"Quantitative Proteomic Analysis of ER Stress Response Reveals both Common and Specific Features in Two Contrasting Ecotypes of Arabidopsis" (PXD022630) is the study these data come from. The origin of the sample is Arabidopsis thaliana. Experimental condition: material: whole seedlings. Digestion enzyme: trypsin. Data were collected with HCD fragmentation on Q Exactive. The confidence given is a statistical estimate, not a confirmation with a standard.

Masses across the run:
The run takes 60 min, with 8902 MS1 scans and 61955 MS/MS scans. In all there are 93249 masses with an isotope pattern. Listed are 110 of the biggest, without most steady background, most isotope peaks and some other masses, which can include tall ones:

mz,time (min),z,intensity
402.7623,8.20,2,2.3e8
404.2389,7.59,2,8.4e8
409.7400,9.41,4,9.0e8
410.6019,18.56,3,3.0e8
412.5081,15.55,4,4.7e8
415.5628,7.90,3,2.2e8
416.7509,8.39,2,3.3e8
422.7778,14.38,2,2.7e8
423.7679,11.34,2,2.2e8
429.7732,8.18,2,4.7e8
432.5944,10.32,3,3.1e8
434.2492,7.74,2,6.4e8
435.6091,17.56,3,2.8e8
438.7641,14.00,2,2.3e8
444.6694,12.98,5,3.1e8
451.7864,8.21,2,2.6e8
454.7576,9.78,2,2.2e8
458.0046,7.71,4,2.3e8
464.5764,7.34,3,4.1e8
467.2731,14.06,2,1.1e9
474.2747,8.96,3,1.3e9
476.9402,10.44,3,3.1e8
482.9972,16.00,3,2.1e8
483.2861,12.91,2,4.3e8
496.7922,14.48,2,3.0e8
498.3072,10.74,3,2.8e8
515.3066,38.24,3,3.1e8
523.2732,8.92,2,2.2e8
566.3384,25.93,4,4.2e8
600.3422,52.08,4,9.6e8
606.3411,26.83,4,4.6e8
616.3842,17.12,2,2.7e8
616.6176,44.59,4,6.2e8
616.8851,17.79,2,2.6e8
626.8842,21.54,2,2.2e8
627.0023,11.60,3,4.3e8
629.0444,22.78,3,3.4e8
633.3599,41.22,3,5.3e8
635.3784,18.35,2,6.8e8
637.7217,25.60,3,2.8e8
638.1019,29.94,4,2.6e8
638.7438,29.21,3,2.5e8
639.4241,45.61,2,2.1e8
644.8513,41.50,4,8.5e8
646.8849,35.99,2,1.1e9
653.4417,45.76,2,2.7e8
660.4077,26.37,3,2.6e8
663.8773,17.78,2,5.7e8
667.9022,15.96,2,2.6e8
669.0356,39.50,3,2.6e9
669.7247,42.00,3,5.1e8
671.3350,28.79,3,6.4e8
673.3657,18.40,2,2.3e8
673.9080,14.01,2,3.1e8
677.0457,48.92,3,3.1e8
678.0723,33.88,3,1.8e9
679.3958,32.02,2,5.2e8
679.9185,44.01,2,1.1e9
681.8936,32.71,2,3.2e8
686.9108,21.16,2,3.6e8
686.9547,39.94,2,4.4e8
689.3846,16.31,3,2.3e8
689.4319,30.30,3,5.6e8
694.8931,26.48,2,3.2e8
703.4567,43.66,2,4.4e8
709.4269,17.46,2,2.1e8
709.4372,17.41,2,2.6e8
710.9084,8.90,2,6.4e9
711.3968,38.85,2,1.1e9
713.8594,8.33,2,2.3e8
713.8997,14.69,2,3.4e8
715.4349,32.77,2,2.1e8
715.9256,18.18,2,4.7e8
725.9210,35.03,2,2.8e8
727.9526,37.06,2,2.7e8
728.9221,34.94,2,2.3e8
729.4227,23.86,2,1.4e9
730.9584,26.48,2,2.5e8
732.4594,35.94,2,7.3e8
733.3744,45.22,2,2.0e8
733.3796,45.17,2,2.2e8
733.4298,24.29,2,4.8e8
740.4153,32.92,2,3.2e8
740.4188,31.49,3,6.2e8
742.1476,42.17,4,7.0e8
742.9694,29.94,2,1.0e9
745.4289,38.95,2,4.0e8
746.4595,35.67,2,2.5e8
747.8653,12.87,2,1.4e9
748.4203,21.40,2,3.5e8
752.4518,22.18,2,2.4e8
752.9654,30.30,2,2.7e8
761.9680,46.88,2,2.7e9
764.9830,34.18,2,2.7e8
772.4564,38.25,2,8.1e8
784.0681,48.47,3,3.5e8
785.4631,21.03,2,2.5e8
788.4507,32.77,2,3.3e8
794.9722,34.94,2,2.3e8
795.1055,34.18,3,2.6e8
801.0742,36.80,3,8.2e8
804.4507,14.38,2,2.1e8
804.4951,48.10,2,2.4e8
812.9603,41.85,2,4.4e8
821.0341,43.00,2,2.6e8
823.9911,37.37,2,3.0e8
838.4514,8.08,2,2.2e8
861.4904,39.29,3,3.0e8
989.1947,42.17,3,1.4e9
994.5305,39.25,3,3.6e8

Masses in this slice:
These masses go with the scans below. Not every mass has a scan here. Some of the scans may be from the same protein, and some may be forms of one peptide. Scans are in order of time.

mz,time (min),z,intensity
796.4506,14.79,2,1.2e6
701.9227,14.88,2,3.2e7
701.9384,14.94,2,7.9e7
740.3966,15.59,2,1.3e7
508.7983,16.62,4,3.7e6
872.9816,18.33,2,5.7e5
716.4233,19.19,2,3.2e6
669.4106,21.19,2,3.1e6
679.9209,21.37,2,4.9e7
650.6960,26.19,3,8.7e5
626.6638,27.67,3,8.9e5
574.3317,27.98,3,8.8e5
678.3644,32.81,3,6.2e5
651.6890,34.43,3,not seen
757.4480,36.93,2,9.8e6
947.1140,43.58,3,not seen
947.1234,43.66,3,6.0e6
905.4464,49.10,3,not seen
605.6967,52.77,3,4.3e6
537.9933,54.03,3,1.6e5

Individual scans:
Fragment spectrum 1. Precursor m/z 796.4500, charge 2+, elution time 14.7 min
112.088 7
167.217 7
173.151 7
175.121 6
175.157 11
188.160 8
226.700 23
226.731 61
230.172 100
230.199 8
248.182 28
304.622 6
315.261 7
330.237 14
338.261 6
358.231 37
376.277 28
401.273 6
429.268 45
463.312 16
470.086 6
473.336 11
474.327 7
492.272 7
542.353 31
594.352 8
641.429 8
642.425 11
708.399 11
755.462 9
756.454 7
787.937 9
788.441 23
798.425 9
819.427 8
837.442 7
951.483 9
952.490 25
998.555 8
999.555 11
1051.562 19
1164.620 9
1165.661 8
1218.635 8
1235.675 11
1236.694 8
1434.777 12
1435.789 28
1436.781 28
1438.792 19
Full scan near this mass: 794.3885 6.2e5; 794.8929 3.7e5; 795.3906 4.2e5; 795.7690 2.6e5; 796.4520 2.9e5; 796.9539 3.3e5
Plausible peptides:
* (tmt)-QAIVNENMSK(tmt): 90%
Protein: Transmembrane emp24 domain-containing protein p24beta2 (At3g07680, Q9S7M9)
Peak assignments: 376.277 [y1+], 463.312 [y2+], 594.352 [y3+], 708.399 [y4+], 837.442 [y5+], 951.483 [y6+], 358.231 [b1+], 429.268 [b2+], 542.353 [b3+], 641.429 [b4+], 755.462 [b5+], 998.555 [b7+], 819.427 [y5-H2O+], 330.237 [a1+], 401.273 [a2+], 787.937 [p-NH3++], 230.172 [whole tag], 756.454 [b5+ isotope]

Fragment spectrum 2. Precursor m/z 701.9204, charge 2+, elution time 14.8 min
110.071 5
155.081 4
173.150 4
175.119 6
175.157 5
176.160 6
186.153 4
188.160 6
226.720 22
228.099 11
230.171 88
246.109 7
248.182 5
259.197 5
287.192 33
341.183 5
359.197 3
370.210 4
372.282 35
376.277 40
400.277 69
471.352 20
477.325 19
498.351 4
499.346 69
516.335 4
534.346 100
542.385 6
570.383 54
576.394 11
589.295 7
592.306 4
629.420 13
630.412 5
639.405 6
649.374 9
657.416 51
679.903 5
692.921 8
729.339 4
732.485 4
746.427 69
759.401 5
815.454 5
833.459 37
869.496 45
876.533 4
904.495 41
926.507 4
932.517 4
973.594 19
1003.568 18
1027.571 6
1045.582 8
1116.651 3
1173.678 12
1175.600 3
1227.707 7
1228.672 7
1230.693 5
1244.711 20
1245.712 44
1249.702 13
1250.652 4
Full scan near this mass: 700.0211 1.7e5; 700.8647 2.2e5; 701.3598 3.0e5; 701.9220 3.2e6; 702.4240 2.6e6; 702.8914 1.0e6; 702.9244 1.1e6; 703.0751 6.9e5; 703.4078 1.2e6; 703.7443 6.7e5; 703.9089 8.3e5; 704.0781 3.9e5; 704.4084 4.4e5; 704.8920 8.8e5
Plausible peptides:
* (tmt)-GLVASPDGTK(tmt): 90%
Protein: Porphobilinogen deaminase, chloroplastic (HEMC, Q43316)
Peak assignments: 376.277 [y1+], 477.325 [y2+], 534.346 [y3+], 649.374 [y4+], 746.427 [y5+], 833.459 [y6+], 904.495 [y7+], 1003.568 [y8+], 1116.651 [y9+], 287.192 [b1+], 400.277 [b2+], 499.346 [b3+], 570.383 [b4+], 657.416 [b5+], 869.496 [b7+], 1027.571 [b9+], 516.335 [y3-H2O+], 815.454 [y6-H2O+], 639.405 [b5-H2O+], 259.197 [a1+], 372.282 [a2+], 471.352 [a3+], 542.385 [a4+], 629.420 [a5+], 692.921 [p-H2O++], 230.171 [whole tag]

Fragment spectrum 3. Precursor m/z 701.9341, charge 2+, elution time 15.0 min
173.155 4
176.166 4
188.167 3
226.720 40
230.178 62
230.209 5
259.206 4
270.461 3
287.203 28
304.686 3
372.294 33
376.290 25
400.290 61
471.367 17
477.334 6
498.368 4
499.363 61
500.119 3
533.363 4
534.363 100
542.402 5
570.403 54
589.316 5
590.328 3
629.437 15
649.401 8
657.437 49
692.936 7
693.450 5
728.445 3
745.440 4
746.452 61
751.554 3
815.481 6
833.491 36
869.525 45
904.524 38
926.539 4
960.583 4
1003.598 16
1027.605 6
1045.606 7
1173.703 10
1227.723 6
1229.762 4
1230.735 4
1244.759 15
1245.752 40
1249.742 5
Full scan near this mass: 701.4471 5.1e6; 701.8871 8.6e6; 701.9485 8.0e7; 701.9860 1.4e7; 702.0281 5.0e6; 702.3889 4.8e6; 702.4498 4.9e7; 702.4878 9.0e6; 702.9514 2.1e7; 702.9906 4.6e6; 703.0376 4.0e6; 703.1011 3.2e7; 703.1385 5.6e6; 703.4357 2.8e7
Plausible peptides:
* (tmt)-GLVASPDGTK(tmt): 99%
Protein: Porphobilinogen deaminase, chloroplastic (HEMC, Q43316)
Peak assignments: 376.290 [y1+], 534.363 [y3+], 649.401 [y4+], 746.452 [y5+], 833.491 [y6+], 904.524 [y7+], 1003.598 [y8+], 287.203 [b1+], 400.290 [b2+], 499.363 [b3+], 570.403 [b4+], 657.437 [b5+], 869.525 [b7+], 926.539 [b8+], 1027.605 [b9+], 728.445 [y5-H2O+], 815.481 [y6-H2O+], 259.206 [a1+], 372.294 [a2+], 471.367 [a3+], 542.402 [a4+], 629.437 [a5+], 692.936 [p-H2O++], 230.178 [whole tag]

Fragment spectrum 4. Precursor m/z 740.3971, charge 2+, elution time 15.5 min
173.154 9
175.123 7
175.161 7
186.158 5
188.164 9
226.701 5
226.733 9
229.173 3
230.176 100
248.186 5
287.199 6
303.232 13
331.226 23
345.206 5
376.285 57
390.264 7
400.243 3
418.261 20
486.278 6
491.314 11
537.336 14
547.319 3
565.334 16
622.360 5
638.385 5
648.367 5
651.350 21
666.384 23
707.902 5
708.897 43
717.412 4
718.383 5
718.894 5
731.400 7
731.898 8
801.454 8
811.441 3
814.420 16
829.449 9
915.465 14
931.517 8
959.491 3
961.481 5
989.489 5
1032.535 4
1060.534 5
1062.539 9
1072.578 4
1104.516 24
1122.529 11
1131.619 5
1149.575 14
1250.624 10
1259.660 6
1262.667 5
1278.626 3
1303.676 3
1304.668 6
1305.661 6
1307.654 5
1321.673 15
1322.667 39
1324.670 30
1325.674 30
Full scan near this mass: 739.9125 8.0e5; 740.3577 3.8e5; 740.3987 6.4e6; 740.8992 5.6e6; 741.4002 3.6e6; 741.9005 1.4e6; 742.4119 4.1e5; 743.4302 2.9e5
Plausible peptides:
* (tmt)-TSFTYC(cam)DK(tmt): 99%
Protein: MD-2-related lipid-recognition domain-containing protein (AN1_LOCUS14714, A0A654FH82)
Peak assignments: 376.285 [y1+], 491.314 [y2+], 651.350 [y3+], 814.420 [y4+], 915.465 [y5+], 1062.539 [y6+], 1149.575 [y7+], 331.226 [b1+], 418.261 [b2+], 565.334 [b3+], 666.384 [b4+], 829.449 [b5+], 989.489 [b6+], 1104.516 [b7+], 547.319 [b3-H2O+], 648.367 [b4-H2O+], 811.441 [b5-H2O+], 303.232 [a1+], 390.264 [a2+], 537.336 [a3+], 638.385 [a4+], 801.454 [a5+], 961.481 [a6+], 731.400 [p-H2O++], 230.176 [whole tag], 731.898 [p-H2O++ isotope]

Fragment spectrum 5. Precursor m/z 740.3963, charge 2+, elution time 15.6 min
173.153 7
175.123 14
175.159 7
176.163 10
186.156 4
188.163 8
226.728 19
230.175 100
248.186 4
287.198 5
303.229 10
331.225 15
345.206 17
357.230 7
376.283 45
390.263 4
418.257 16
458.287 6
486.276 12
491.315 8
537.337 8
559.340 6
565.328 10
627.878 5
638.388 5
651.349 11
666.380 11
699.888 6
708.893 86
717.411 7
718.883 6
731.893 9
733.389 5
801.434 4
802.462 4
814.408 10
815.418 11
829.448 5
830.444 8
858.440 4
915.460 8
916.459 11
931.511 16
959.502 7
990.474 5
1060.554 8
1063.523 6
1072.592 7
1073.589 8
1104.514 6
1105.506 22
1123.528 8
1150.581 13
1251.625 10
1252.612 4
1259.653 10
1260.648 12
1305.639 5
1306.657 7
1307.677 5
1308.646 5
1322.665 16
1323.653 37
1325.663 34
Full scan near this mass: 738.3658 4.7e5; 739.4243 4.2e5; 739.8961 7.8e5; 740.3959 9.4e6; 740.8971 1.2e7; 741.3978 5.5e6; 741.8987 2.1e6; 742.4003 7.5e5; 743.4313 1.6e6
Same precursor as scan 4 and at about the same time. The peaks in common include scan 4's b4+, b5+, b7+, y1+, y2+, y3+, y4+ and y5+.
Plausible peptides:
* (tmt)-TSFTYC(cam)DK(tmt): 99%
Protein: MD-2-related lipid-recognition domain-containing protein (AN1_LOCUS14714, A0A654FH82)
Peak assignments: 376.283 [y1+], 491.315 [y2+], 651.349 [y3+], 814.408 [y4+], 915.460 [y5+], 331.225 [b1+], 418.257 [b2+], 565.328 [b3+], 666.380 [b4+], 829.448 [b5+], 1104.514 [b7+], 303.229 [a1+], 390.263 [a2+], 537.337 [a3+], 638.388 [a4+], 731.893 [p-NH3++], 230.175 [whole tag], 815.418 [y4+ isotope]

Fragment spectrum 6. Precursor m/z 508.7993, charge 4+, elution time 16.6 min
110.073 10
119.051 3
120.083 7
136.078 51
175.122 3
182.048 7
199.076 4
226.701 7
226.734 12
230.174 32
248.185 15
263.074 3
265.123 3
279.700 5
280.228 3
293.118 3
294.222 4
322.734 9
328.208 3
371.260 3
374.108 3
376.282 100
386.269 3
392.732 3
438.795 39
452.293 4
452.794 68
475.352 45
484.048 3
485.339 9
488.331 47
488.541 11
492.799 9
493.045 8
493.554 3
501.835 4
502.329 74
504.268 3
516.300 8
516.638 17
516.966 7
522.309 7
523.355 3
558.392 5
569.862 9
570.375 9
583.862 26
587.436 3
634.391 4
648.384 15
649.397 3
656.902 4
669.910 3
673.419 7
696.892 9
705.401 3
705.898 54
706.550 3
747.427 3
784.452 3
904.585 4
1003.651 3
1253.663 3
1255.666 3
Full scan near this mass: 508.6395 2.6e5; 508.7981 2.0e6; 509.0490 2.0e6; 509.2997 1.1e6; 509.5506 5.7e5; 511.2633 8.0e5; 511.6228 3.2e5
Plausible peptides:
* (tmt)-K(tmt)GPYVYEDM(ox)VK(tmt): 99%
Protein: Porphobilinogen deaminase, chloroplastic (HEMC, Q43316)
Peak assignments: 376.282 [y1+], 475.352 [y2+], 587.436 [b1+], 294.222 [b1++], 322.734 [b2++], 371.260 [b3++], 904.585 [b4+], 452.794 [b4++], 1003.651 [b5+], 502.329 [b5++], 583.862 [b6++], 648.384 [b7++], 705.898 [b8++], 558.392 [y3-CH4SO+], 673.419 [y4-CH4SO+], 696.892 [b8-H2O++], 492.799 [p-CH4SO++++], 263.074 [int. DM(ox)], 265.123 [int. YE-CO], 293.118 [int. YE], 136.078 [imm Y], 230.174 [whole tag], 493.045 [p-CH4SO++++ isotope]

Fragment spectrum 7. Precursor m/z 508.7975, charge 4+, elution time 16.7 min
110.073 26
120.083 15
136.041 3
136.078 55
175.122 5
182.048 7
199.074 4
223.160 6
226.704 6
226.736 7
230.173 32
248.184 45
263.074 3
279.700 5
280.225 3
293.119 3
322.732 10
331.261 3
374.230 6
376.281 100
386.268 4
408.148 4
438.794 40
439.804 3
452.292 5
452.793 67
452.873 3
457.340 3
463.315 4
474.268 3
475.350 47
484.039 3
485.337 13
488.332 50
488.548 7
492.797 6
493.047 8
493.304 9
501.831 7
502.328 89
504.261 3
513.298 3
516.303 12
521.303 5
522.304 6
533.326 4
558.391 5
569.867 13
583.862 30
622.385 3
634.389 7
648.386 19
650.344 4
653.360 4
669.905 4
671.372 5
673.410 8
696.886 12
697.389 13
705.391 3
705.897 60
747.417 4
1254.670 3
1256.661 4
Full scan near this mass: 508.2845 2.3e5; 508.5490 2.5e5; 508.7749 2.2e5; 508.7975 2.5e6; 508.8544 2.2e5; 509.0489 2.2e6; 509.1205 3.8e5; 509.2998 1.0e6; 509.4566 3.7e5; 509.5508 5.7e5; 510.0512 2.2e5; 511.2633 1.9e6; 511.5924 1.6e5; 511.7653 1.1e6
Same precursor as scan 6 and at about the same time. Shared peaks include scan 6's b2++, b4++, b5++, b6++, b7++, b8++, y1+ and y2+.
Plausible peptides:
* (tmt)-K(tmt)GPYVYEDM(ox)VK(tmt): 99%
Protein: Porphobilinogen deaminase, chloroplastic (HEMC, Q43316)
Peak assignments: 376.281 [y1+], 475.350 [y2+], 622.385 [y3+], 322.732 [b2++], 452.793 [b4++], 502.328 [b5++], 583.862 [b6++], 648.386 [b7++], 705.897 [b8++], 457.340 [y2-H2O+], 558.391 [y3-CH4SO+], 673.410 [y4-CH4SO+], 696.886 [b8-H2O++], 697.389 [b8-NH3++], 492.797 [p-CH4SO++++], 263.074 [int. DM(ox)], 293.119 [int. YE], 408.148 [int. YED], 136.078 [imm Y], 230.173 [whole tag], 493.047 [p-CH4SO++++ isotope], 493.304 [p-CH4SO++++ 2nd isotope]

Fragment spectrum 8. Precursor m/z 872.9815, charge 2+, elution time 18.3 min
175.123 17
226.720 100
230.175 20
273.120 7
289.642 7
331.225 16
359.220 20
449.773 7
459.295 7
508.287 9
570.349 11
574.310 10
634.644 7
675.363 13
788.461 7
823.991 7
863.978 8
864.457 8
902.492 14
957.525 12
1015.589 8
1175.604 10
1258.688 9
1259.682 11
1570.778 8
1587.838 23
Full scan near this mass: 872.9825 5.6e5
Plausible peptides:
* (tmt)-EQSTINLC(cam)PQVAR: 99%
Protein: tRNA-dihydrouridine(47) synthase [NAD(P)(+)]-like (At4g38890, Q9T0J6)
Peak assignments: 175.123 [y1+], 570.349 [y5+], 957.525 [y8+], 1258.688 [y11+], 359.220 [b1+], 574.310 [b3+], 675.363 [b4+], 788.461 [b5+], 902.492 [b6+], 1015.589 [b7+], 1175.604 [b8+], 331.225 [a1+], 459.295 [a2+], 863.978 [p-H2O++], 864.457 [p-NH3++], 230.175 [whole tag], 1259.682 [y11+ isotope]

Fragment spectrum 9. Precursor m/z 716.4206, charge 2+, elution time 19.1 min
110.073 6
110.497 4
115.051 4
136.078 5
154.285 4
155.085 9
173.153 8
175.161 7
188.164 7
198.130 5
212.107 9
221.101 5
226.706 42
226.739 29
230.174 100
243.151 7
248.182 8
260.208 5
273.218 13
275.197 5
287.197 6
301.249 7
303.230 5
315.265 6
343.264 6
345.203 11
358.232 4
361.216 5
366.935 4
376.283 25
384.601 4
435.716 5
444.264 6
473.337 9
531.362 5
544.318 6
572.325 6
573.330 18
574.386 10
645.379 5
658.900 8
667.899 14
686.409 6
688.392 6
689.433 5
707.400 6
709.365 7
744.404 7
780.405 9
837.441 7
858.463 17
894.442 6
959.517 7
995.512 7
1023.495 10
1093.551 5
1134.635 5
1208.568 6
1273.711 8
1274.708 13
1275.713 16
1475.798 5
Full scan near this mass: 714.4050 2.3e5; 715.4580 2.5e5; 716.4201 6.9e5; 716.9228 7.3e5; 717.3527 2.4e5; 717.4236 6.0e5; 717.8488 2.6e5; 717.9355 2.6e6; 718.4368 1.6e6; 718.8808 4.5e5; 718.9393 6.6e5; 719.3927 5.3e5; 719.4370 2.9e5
Plausible peptides:
* (tmt)-DVELGDTK(tmt)P: 95%
Protein: UDP-rhamnose/UDP-galactose transporter 1 (URGT1, Q9SRE4)
Peak assignments: 473.337 [y2+], 574.386 [y3+], 689.433 [y4+], 544.318 [y8++], 345.203 [b1+], 444.264 [b2+], 573.330 [b3+], 686.409 [b4+], 858.463 [b6+], 959.517 [b7+], 658.900 [b8++], 707.400 [p-H2O++], 230.174 [whole tag]

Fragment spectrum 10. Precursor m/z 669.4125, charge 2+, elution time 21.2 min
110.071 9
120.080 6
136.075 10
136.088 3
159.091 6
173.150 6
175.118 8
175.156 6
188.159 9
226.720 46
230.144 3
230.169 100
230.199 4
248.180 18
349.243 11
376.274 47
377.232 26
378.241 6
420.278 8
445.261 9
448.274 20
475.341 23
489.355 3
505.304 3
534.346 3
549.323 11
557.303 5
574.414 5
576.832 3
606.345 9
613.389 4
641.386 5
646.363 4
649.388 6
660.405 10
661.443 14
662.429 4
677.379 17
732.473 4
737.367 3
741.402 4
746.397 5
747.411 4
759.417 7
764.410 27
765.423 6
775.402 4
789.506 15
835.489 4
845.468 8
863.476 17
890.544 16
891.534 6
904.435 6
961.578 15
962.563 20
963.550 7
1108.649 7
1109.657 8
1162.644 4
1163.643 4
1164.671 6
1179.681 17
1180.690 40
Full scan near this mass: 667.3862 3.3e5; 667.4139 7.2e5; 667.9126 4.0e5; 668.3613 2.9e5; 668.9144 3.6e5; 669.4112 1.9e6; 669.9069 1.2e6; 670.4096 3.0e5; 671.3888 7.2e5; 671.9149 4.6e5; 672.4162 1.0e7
Plausible peptides:
* (tmt)-FATGASVVK(tmt): 90%
Protein: hypothetical protein (AT9943_LOCUS18928, A0A7G2F7P3)
Peak assignments: 376.274 [y1+], 475.341 [y2+], 574.414 [y3+], 661.443 [y4+], 732.473 [y5+], 789.506 [y6+], 890.544 [y7+], 961.578 [y8+], 377.232 [b1+], 448.274 [b2+], 549.323 [b3+], 606.345 [b4+], 677.379 [b5+], 764.410 [b6+], 863.476 [b7+], 962.563 [b8+], 746.397 [b6-H2O+], 845.468 [b7-H2O+], 349.243 [a1+], 420.278 [a2+], 649.388 [a5+], 835.489 [a7+], 660.405 [p-H2O++], 120.080 [imm F], 230.169 [whole tag], 378.241 [b1+ isotope], 747.411 [b6-H2O+ isotope], 765.423 [b6+ isotope], 891.534 [y7+ isotope], 963.550 [b8+ isotope]

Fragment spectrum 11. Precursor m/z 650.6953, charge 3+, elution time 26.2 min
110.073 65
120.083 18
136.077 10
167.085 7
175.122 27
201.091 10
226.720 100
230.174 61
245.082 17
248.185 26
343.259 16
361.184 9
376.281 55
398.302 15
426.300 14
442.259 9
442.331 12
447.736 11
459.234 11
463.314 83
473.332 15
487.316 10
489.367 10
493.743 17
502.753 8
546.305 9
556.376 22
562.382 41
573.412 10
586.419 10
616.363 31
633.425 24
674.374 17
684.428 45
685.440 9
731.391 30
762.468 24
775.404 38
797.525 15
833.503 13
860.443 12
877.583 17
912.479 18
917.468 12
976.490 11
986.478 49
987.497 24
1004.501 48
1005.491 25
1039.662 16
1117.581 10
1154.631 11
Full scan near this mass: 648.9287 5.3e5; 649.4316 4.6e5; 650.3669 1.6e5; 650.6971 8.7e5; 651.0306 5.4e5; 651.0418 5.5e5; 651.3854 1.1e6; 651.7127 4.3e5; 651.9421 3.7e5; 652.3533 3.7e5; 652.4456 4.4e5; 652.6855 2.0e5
Plausible peptides:
* (tmt)-GSLEDEGSLAEAVSK(tmt): 99%
Protein: Probable pinoresinol-lariciresinol reductase 3 (PLR3, O65679)
Peak assignments: 376.281 [y1+], 463.314 [y2+], 562.382 [y3+], 633.425 [y4+], 762.468 [y5+], 833.503 [y6+], 487.316 [b3+], 616.363 [b4+], 731.391 [b5+], 860.443 [b6+], 917.468 [b7+], 1004.501 [b8+], 1117.581 [b9+], 986.478 [b8-H2O+], 976.490 [a8+], 230.174 [whole tag], 987.497 [b8-H2O+ isotope], 1005.491 [b8+ isotope]
Likely interfering peptide: (tmt)-LVNQLLEHTQAQATR (3+, m/z 651.05): 175.122 [y1+], 442.331 [b2+], 546.305 [y5+], 556.376 [b3+], 674.374 [y6+], 684.428 [b4+], 797.525 [b5+], 912.479 [y8+], 1039.662 [b7+]

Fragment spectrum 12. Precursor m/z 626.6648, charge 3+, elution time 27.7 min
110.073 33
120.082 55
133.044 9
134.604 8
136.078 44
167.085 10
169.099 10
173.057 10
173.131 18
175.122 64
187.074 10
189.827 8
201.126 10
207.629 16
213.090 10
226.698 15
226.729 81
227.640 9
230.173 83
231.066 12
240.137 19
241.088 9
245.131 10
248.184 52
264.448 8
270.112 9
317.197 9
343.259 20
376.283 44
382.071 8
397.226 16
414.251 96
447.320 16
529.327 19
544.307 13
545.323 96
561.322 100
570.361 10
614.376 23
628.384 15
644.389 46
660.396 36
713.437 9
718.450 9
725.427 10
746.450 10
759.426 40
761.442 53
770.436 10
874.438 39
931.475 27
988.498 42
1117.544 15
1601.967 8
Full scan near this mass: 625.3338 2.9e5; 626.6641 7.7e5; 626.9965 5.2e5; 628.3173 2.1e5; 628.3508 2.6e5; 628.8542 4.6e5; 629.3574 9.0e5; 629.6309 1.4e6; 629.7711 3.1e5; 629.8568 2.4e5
Plausible peptides:
* (tmt)-LSDVDDGGETVFPAAR: 99%
Protein: Prolyl 4-hydroxylase 5 (P4H5, Q24JN5)
Peak assignments: 175.122 [y1+], 317.197 [y3+], 414.251 [y4+], 207.629 [y4++], 561.322 [y5+], 660.396 [y6+], 761.442 [y7+], 343.259 [b1+], 545.323 [b3+], 644.389 [b4+], 759.426 [b5+], 874.438 [b6+], 931.475 [b7+], 988.498 [b8+], 1117.544 [b9+], 397.226 [y4-NH3+], 544.307 [y5-NH3+], 169.099 [int. PA], 173.057 [int. DG], 173.131 [int. TV-CO], 187.074 [int. GE], 201.126 [int. TV], 231.066 [int. DD], 240.137 [int. PAA], 245.131 [int. FP], 120.082 [imm F], 230.173 [whole tag]

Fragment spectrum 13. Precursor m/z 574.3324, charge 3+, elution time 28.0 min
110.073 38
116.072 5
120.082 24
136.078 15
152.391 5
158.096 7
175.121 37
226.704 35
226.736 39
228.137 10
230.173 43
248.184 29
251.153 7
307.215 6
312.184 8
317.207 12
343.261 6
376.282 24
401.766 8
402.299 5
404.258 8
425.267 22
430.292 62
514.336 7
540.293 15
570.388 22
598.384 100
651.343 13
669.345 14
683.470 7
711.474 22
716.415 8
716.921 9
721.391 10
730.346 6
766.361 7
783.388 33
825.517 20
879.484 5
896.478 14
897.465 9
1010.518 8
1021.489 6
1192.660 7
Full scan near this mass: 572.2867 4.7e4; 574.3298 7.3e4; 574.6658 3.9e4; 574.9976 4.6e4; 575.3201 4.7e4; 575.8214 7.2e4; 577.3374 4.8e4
Plausible peptides:
* (tmt)-SLPALNLNEDLHR: 99%
Protein: Cleavage stimulation factor subunit 77 (CSTF77, Q8GUP1)
Peak assignments: 175.121 [y1+], 312.184 [y2+], 425.267 [y3+], 540.293 [y4+], 669.345 [y5+], 783.388 [y6+], 896.478 [y7+], 1010.518 [y8+], 317.207 [b1+], 430.292 [b2+], 598.384 [b4+], 711.474 [b5+], 825.517 [b6+], 158.096 [y1-NH3+], 651.343 [y5-H2O+], 766.361 [y6-NH3+], 402.299 [a2+], 570.388 [a4+], 683.470 [a5+], 228.137 [int. LN], 251.153 [int. LH], 110.073 [imm H], 230.173 [whole tag]

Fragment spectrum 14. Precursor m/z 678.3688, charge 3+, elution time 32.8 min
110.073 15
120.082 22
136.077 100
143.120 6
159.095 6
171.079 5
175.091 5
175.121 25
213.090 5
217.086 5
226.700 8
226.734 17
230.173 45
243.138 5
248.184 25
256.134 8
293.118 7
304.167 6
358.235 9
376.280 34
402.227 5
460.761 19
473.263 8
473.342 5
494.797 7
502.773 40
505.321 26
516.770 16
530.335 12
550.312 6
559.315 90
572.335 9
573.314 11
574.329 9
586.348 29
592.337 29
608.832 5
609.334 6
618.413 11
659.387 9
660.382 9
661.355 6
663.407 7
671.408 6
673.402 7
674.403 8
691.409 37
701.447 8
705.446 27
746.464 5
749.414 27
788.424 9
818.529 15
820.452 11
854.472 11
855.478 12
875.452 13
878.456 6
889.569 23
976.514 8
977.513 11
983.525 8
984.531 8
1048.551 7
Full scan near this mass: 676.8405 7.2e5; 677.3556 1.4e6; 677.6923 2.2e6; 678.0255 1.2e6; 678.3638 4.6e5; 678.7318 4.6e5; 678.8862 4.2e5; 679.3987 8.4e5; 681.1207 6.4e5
Plausible peptides:
* (tmt)-QFSVYEATSEELIER with an M+3 precursor: 90%
Protein: tRNA-dihydrouridine(47) synthase [NAD(P)(+)]-like (At4g38890, Q9T0J6)
Peak assignments: 175.121 [y1+], 304.167 [y2+], 530.335 [y4+], 659.387 [y5+], 788.424 [y6+], 875.452 [y7+], 976.514 [y8+], 358.235 [b1+], 592.337 [b3+], 691.409 [b4+], 854.472 [b5+], 983.525 [b6+], 574.329 [b3-H2O+], 673.402 [b4-H2O+], 663.407 [a4+], 120.082 [imm F], 136.077 [imm Y], 230.173 [whole tag], 660.382 [y5+ isotope], 674.403 [b4-H2O+ isotope], 855.478 [b5+ isotope], 977.513 [y8+ isotope], 984.531 [b6+ isotope]

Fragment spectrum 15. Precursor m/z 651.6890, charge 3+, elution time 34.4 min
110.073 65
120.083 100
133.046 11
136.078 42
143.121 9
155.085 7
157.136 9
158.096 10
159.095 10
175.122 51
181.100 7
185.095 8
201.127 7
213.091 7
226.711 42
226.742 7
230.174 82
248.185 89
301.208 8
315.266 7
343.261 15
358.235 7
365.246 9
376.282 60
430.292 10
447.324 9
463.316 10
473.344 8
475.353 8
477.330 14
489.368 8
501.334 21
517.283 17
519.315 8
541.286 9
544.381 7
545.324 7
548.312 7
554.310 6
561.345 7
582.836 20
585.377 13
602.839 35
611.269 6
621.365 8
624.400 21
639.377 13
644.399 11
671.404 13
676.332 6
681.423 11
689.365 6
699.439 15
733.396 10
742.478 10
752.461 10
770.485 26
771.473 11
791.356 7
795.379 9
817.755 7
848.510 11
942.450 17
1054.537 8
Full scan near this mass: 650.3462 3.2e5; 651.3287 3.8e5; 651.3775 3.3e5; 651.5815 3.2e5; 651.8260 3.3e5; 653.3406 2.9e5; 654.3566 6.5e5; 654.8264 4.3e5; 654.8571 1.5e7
Plausible peptides:
* (tmt)-LSAPTAIQFYDVQDR: 98%
Protein: Transcription factor TCP3 (TCP3, Q9MAH8)
Peak assignments: 175.122 [y1+], 517.283 [y4+], 795.379 [y6+], 942.450 [y7+], 343.261 [b1+], 430.292 [b2+], 501.334 [b3+], 699.439 [b5+], 158.096 [y1-NH3+], 681.423 [b5-H2O+], 752.461 [b6-H2O+], 315.266 [a1+], 120.083 [imm F], 136.078 [imm Y], 230.174 [whole tag]

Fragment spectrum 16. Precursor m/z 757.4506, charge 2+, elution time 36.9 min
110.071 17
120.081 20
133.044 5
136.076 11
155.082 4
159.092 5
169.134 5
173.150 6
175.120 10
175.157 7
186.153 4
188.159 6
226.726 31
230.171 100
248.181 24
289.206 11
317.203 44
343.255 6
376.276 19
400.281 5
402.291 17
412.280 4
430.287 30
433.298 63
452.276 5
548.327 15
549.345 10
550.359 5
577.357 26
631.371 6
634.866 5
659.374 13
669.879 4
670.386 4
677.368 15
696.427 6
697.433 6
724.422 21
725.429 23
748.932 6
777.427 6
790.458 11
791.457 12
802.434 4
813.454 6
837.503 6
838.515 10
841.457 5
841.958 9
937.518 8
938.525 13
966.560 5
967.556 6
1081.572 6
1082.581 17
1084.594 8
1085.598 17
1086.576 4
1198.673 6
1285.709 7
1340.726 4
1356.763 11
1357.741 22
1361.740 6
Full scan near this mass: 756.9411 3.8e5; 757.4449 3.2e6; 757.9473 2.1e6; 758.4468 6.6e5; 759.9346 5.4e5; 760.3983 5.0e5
Plausible peptides:
* (tmt)-SIFFIEDGK(tmt): 99%
Protein: hypothetical protein (AT9943_LOCUS18928, A0A7G2F7P3)
Peak assignments: 376.276 [y1+], 433.298 [y2+], 548.327 [y3+], 677.368 [y4+], 790.458 [y5+], 937.518 [y6+], 1084.594 [y7+], 317.203 [b1+], 430.287 [b2+], 577.357 [b3+], 724.422 [b4+], 837.503 [b5+], 966.560 [b6+], 1081.572 [b7+], 412.280 [b2-H2O+], 289.206 [a1+], 402.291 [a2+], 696.427 [a4+], 748.932 [p-NH3++], 120.081 [imm F], 230.171 [whole tag]

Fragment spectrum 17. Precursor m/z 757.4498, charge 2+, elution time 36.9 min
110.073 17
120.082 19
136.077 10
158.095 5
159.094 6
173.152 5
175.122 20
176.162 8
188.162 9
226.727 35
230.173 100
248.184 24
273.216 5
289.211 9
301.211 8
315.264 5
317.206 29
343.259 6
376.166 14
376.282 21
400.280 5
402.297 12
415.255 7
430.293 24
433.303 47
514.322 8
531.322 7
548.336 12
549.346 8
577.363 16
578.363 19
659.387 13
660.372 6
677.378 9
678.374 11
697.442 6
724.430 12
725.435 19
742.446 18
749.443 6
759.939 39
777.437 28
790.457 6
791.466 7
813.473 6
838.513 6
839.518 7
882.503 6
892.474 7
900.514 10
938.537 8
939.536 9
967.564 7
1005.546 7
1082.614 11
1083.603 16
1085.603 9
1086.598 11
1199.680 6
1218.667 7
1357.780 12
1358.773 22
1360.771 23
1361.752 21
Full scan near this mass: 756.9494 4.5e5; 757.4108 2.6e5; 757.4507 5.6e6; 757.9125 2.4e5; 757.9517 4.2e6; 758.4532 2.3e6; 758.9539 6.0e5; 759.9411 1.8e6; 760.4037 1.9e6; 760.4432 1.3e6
The same precursor as scan 16 and at about the same time. Recurring here: scan 16's b2+, b3+, b4+, y1+, y2+, y3+, y4+ and y5+.
Plausible peptides:
* (tmt)-SIFFIEDGK(tmt): 99%
Protein: hypothetical protein (AT9943_LOCUS18928, A0A7G2F7P3)
Peak assignments: 376.282 [y1+], 433.303 [y2+], 548.336 [y3+], 677.378 [y4+], 790.457 [y5+], 317.206 [b1+], 430.293 [b2+], 577.363 [b3+], 724.430 [b4+], 289.211 [a1+], 402.297 [a2+], 120.082 [imm F], 230.173 [whole tag], 549.346 [y3+ isotope]

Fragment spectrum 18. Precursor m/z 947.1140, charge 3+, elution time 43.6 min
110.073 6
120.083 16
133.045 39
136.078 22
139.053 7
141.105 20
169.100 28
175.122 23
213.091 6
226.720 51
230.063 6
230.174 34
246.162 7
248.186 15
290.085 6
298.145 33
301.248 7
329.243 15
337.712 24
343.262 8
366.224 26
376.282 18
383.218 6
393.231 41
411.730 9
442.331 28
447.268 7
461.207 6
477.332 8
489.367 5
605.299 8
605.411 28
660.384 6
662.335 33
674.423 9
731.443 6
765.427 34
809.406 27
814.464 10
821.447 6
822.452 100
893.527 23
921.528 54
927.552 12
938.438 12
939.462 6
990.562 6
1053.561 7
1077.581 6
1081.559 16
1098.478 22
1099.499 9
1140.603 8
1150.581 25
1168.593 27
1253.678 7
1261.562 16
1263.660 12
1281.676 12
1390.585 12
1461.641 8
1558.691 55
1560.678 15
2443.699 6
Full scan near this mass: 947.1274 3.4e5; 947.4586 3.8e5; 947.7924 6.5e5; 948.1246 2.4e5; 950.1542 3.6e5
Plausible peptides:
* (tmt)-VLYC(cam)GVC(cam)SLPAEYC(cam)EFGPDFAR: 99%
Protein: hypothetical protein (AT9943_LOCUS18928, A0A7G2F7P3)
Peak assignments: 175.122 [y1+], 246.162 [y2+], 393.231 [y3+], 662.335 [y6+], 809.406 [y7+], 938.438 [y8+], 1098.478 [y9+], 1261.562 [y10+], 1390.585 [y11+], 1461.641 [y12+], 1558.691 [y13+], 329.243 [b1+], 442.331 [b2+], 765.427 [b4+], 822.452 [b5+], 921.528 [b6+], 1081.559 [b7+], 1168.593 [b8+], 1281.676 [b9+], 461.207 [y8-NH3++], 1150.581 [b8-H2O+], 1263.660 [b9-H2O+], 301.248 [a1+], 893.527 [a6+], 1053.561 [a7+], 1140.603 [a8+], 1253.678 [a9+], 141.105 [int. PA-CO], 169.100 [int. PA], 213.091 [int. PD], 290.085 [int. C(cam)E], 298.145 [int. PAE], 120.083 [imm F], 133.045 [imm C(cam)], 136.078 [imm Y], 230.174 [whole tag], 1099.499 [y9+ isotope]

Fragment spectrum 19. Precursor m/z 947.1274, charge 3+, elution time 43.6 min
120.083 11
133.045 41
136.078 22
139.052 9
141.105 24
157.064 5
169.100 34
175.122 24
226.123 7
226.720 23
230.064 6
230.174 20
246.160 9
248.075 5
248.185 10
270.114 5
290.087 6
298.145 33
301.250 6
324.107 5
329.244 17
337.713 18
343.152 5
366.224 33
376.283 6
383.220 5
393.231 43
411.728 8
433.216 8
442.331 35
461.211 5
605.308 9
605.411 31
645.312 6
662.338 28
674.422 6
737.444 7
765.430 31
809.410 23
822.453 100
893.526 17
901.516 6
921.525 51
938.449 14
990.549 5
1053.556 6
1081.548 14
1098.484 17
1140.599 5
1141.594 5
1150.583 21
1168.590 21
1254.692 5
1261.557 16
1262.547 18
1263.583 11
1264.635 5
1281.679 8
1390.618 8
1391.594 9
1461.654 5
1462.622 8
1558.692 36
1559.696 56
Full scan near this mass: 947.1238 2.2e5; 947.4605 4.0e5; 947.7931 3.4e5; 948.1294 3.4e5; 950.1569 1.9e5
Same precursor as scan 18 and at about the same time. The peaks in common include that scan's y3+, y6+, y7+, y8+, y9+, y10+, y12+ and y13+.
Plausible peptides:
* (tmt)-VLYC(cam)GVC(cam)SLPAEYC(cam)EFGPDFAR: 99%
Protein: hypothetical protein (AT9943_LOCUS18928, A0A7G2F7P3)
Peak assignments: 175.122 [y1+], 246.160 [y2+], 393.231 [y3+], 605.308 [y5+], 662.338 [y6+], 809.410 [y7+], 938.449 [y8+], 1098.484 [y9+], 1261.557 [y10+], 1461.654 [y12+], 1558.692 [y13+], 329.244 [b1+], 442.331 [b2+], 765.430 [b4+], 822.453 [b5+], 921.525 [b6+], 1081.548 [b7+], 1168.590 [b8+], 1281.679 [b9+], 645.312 [y6-NH3+], 461.211 [y8-NH3++], 1150.583 [b8-H2O+], 301.250 [a1+], 737.444 [a4+], 893.526 [a6+], 1053.556 [a7+], 1140.599 [a8+], 141.105 [int. PA-CO], 169.100 [int. PA], 230.064 [int. C(cam)S-H2O], 248.075 [int. C(cam)S], 270.114 [int. GPD], 290.087 [int. C(cam)E], 298.145 [int. PAE], 324.107 [int. YC(cam)], 120.083 [imm F], 133.045 [imm C(cam)], 136.078 [imm Y], 230.174 [whole tag], 1141.594 [a8+ isotope], 1262.547 [y10+ isotope], 1559.696 [y13+ isotope]

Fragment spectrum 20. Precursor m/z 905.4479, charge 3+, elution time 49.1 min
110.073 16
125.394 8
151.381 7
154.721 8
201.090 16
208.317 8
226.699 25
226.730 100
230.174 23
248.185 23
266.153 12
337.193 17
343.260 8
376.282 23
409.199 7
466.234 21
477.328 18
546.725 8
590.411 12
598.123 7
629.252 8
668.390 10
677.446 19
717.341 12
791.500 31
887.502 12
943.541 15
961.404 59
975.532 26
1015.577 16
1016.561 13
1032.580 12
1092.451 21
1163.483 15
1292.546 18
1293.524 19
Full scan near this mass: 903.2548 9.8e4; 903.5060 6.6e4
Plausible peptides:
* (tmt)-EAGDDEDMAEMIGSEINSLTK(tmt) with an M+1 precursor: 95%
Protein: Peptide chain release factor APG3, chloroplastic (APG3, Q8RX79)
Peak assignments: 376.282 [y1+], 477.328 [y2+], 590.411 [y3+], 677.446 [y4+], 791.500 [y5+], 717.341 [b5+], 961.404 [b7+], 1092.451 [b8+], 1163.483 [b9+], 1292.546 [b10+], 230.174 [whole tag]

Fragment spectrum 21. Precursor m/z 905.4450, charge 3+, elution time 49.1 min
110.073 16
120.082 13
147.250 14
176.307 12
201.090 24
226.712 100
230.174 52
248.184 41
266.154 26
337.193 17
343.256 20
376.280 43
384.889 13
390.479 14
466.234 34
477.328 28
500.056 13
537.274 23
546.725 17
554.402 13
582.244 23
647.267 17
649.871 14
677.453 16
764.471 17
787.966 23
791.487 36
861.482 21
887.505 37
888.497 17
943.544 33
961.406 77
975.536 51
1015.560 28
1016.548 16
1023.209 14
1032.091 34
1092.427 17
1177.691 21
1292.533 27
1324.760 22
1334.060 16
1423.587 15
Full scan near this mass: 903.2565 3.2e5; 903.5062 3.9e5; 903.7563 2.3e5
Plausible peptides:
* (tmt)-EAGDDEDMAEMIGSEINSLTK(tmt) with an M+1 precursor: 90%
Protein: Peptide chain release factor APG3, chloroplastic (APG3, Q8RX79)
Peak assignments: 376.280 [y1+], 477.328 [y2+], 677.453 [y4+], 791.487 [y5+], 1177.691 [y9+], 961.406 [b7+], 1092.427 [b8+], 1292.533 [b10+], 1423.587 [b11+], 230.174 [whole tag]

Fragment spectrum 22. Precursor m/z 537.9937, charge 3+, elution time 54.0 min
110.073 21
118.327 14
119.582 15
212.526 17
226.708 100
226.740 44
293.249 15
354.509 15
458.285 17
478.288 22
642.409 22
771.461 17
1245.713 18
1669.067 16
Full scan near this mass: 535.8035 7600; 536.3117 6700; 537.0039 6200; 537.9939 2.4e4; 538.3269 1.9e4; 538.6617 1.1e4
Plausible peptides:
* (tmt)-IDLAELLHFVGR: 90%
Protein: hypothetical protein (AT9943_LOCUS22036, A0A7G2FFY4)
Peak assignments: 478.288 [y4+], 458.285 [b2+], 642.409 [b4+], 771.461 [b5+], 110.073 [imm H]

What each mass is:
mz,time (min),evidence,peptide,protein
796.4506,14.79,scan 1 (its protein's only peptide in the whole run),(tmt)-QAIVNENMSK(tmt),At3g07680 (rests on one peptide)
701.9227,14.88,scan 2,(tmt)-GLVASPDGTK(tmt),HEMC
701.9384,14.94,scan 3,(tmt)-GLVASPDGTK(tmt),HEMC
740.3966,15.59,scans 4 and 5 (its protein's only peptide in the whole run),(tmt)-TSFTYC(cam)DK(tmt),MD-2-related lipid-recognition domain-containing protein (A0A654FH82) (rests on one peptide)
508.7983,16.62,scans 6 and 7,(tmt)-K(tmt)GPYVYEDM(ox)VK(tmt),HEMC
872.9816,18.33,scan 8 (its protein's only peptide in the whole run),(tmt)-EQSTINLC(cam)PQVAR,At4g38890 (rests on one peptide)
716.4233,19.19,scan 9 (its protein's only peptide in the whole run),(tmt)-DVELGDTK(tmt)P,URGT1 (rests on one peptide)
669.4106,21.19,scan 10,(tmt)-FATGASVVK(tmt),hypothetical protein (A0A7G2F7P3)
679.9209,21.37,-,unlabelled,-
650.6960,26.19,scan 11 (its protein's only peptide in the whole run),(tmt)-GSLEDEGSLAEAVSK(tmt),PLR3 (rests on one peptide)
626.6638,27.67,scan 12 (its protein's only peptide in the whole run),(tmt)-LSDVDDGGETVFPAAR,P4H5 (rests on one peptide)
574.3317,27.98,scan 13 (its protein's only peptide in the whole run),(tmt)-SLPALNLNEDLHR,CSTF77 (rests on one peptide)
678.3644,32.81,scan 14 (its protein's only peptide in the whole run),(tmt)-QFSVYEATSEELIER with an M+3 precursor,At4g38890 (rests on one peptide)
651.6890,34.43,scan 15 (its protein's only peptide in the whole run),(tmt)-LSAPTAIQFYDVQDR,TCP3 (rests on one peptide)
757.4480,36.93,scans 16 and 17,(tmt)-SIFFIEDGK(tmt),hypothetical protein (A0A7G2F7P3)
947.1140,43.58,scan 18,(tmt)-VLYC(cam)GVC(cam)SLPAEYC(cam)EFGPDFAR,hypothetical protein (A0A7G2F7P3)
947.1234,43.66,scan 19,(tmt)-VLYC(cam)GVC(cam)SLPAEYC(cam)EFGPDFAR,hypothetical protein (A0A7G2F7P3)
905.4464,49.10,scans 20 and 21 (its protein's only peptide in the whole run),(tmt)-EAGDDEDMAEMIGSEINSLTK(tmt) with an M+1 precursor,APG3 (rests on one peptide)
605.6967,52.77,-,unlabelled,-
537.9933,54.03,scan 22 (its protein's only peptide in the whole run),(tmt)-IDLAELLHFVGR,hypothetical protein (A0A7G2FFY4) (rests on one peptide)

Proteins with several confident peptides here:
- Scans 2, 3, 6 and 7: 2 peptides of Porphobilinogen deaminase, chloroplastic (HEMC, Q43316). These scans cover residues 336-345 and 352-362 of its 382 residues.
- Scans 8 and 14: 2 peptides of tRNA-dihydrouridine(47) synthase [NAD(P)(+)]-like (At4g38890, Q9T0J6). These scans cover residues 29-43 and 93-105 of its 691 residues.
- Scans 10, 16, 17, 18 and 19: 3 peptides of hypothetical protein (AT9943_LOCUS18928, A0A7G2F7P3). These scans cover residues 184-205, 314-322 and 355-363 of its 368 residues.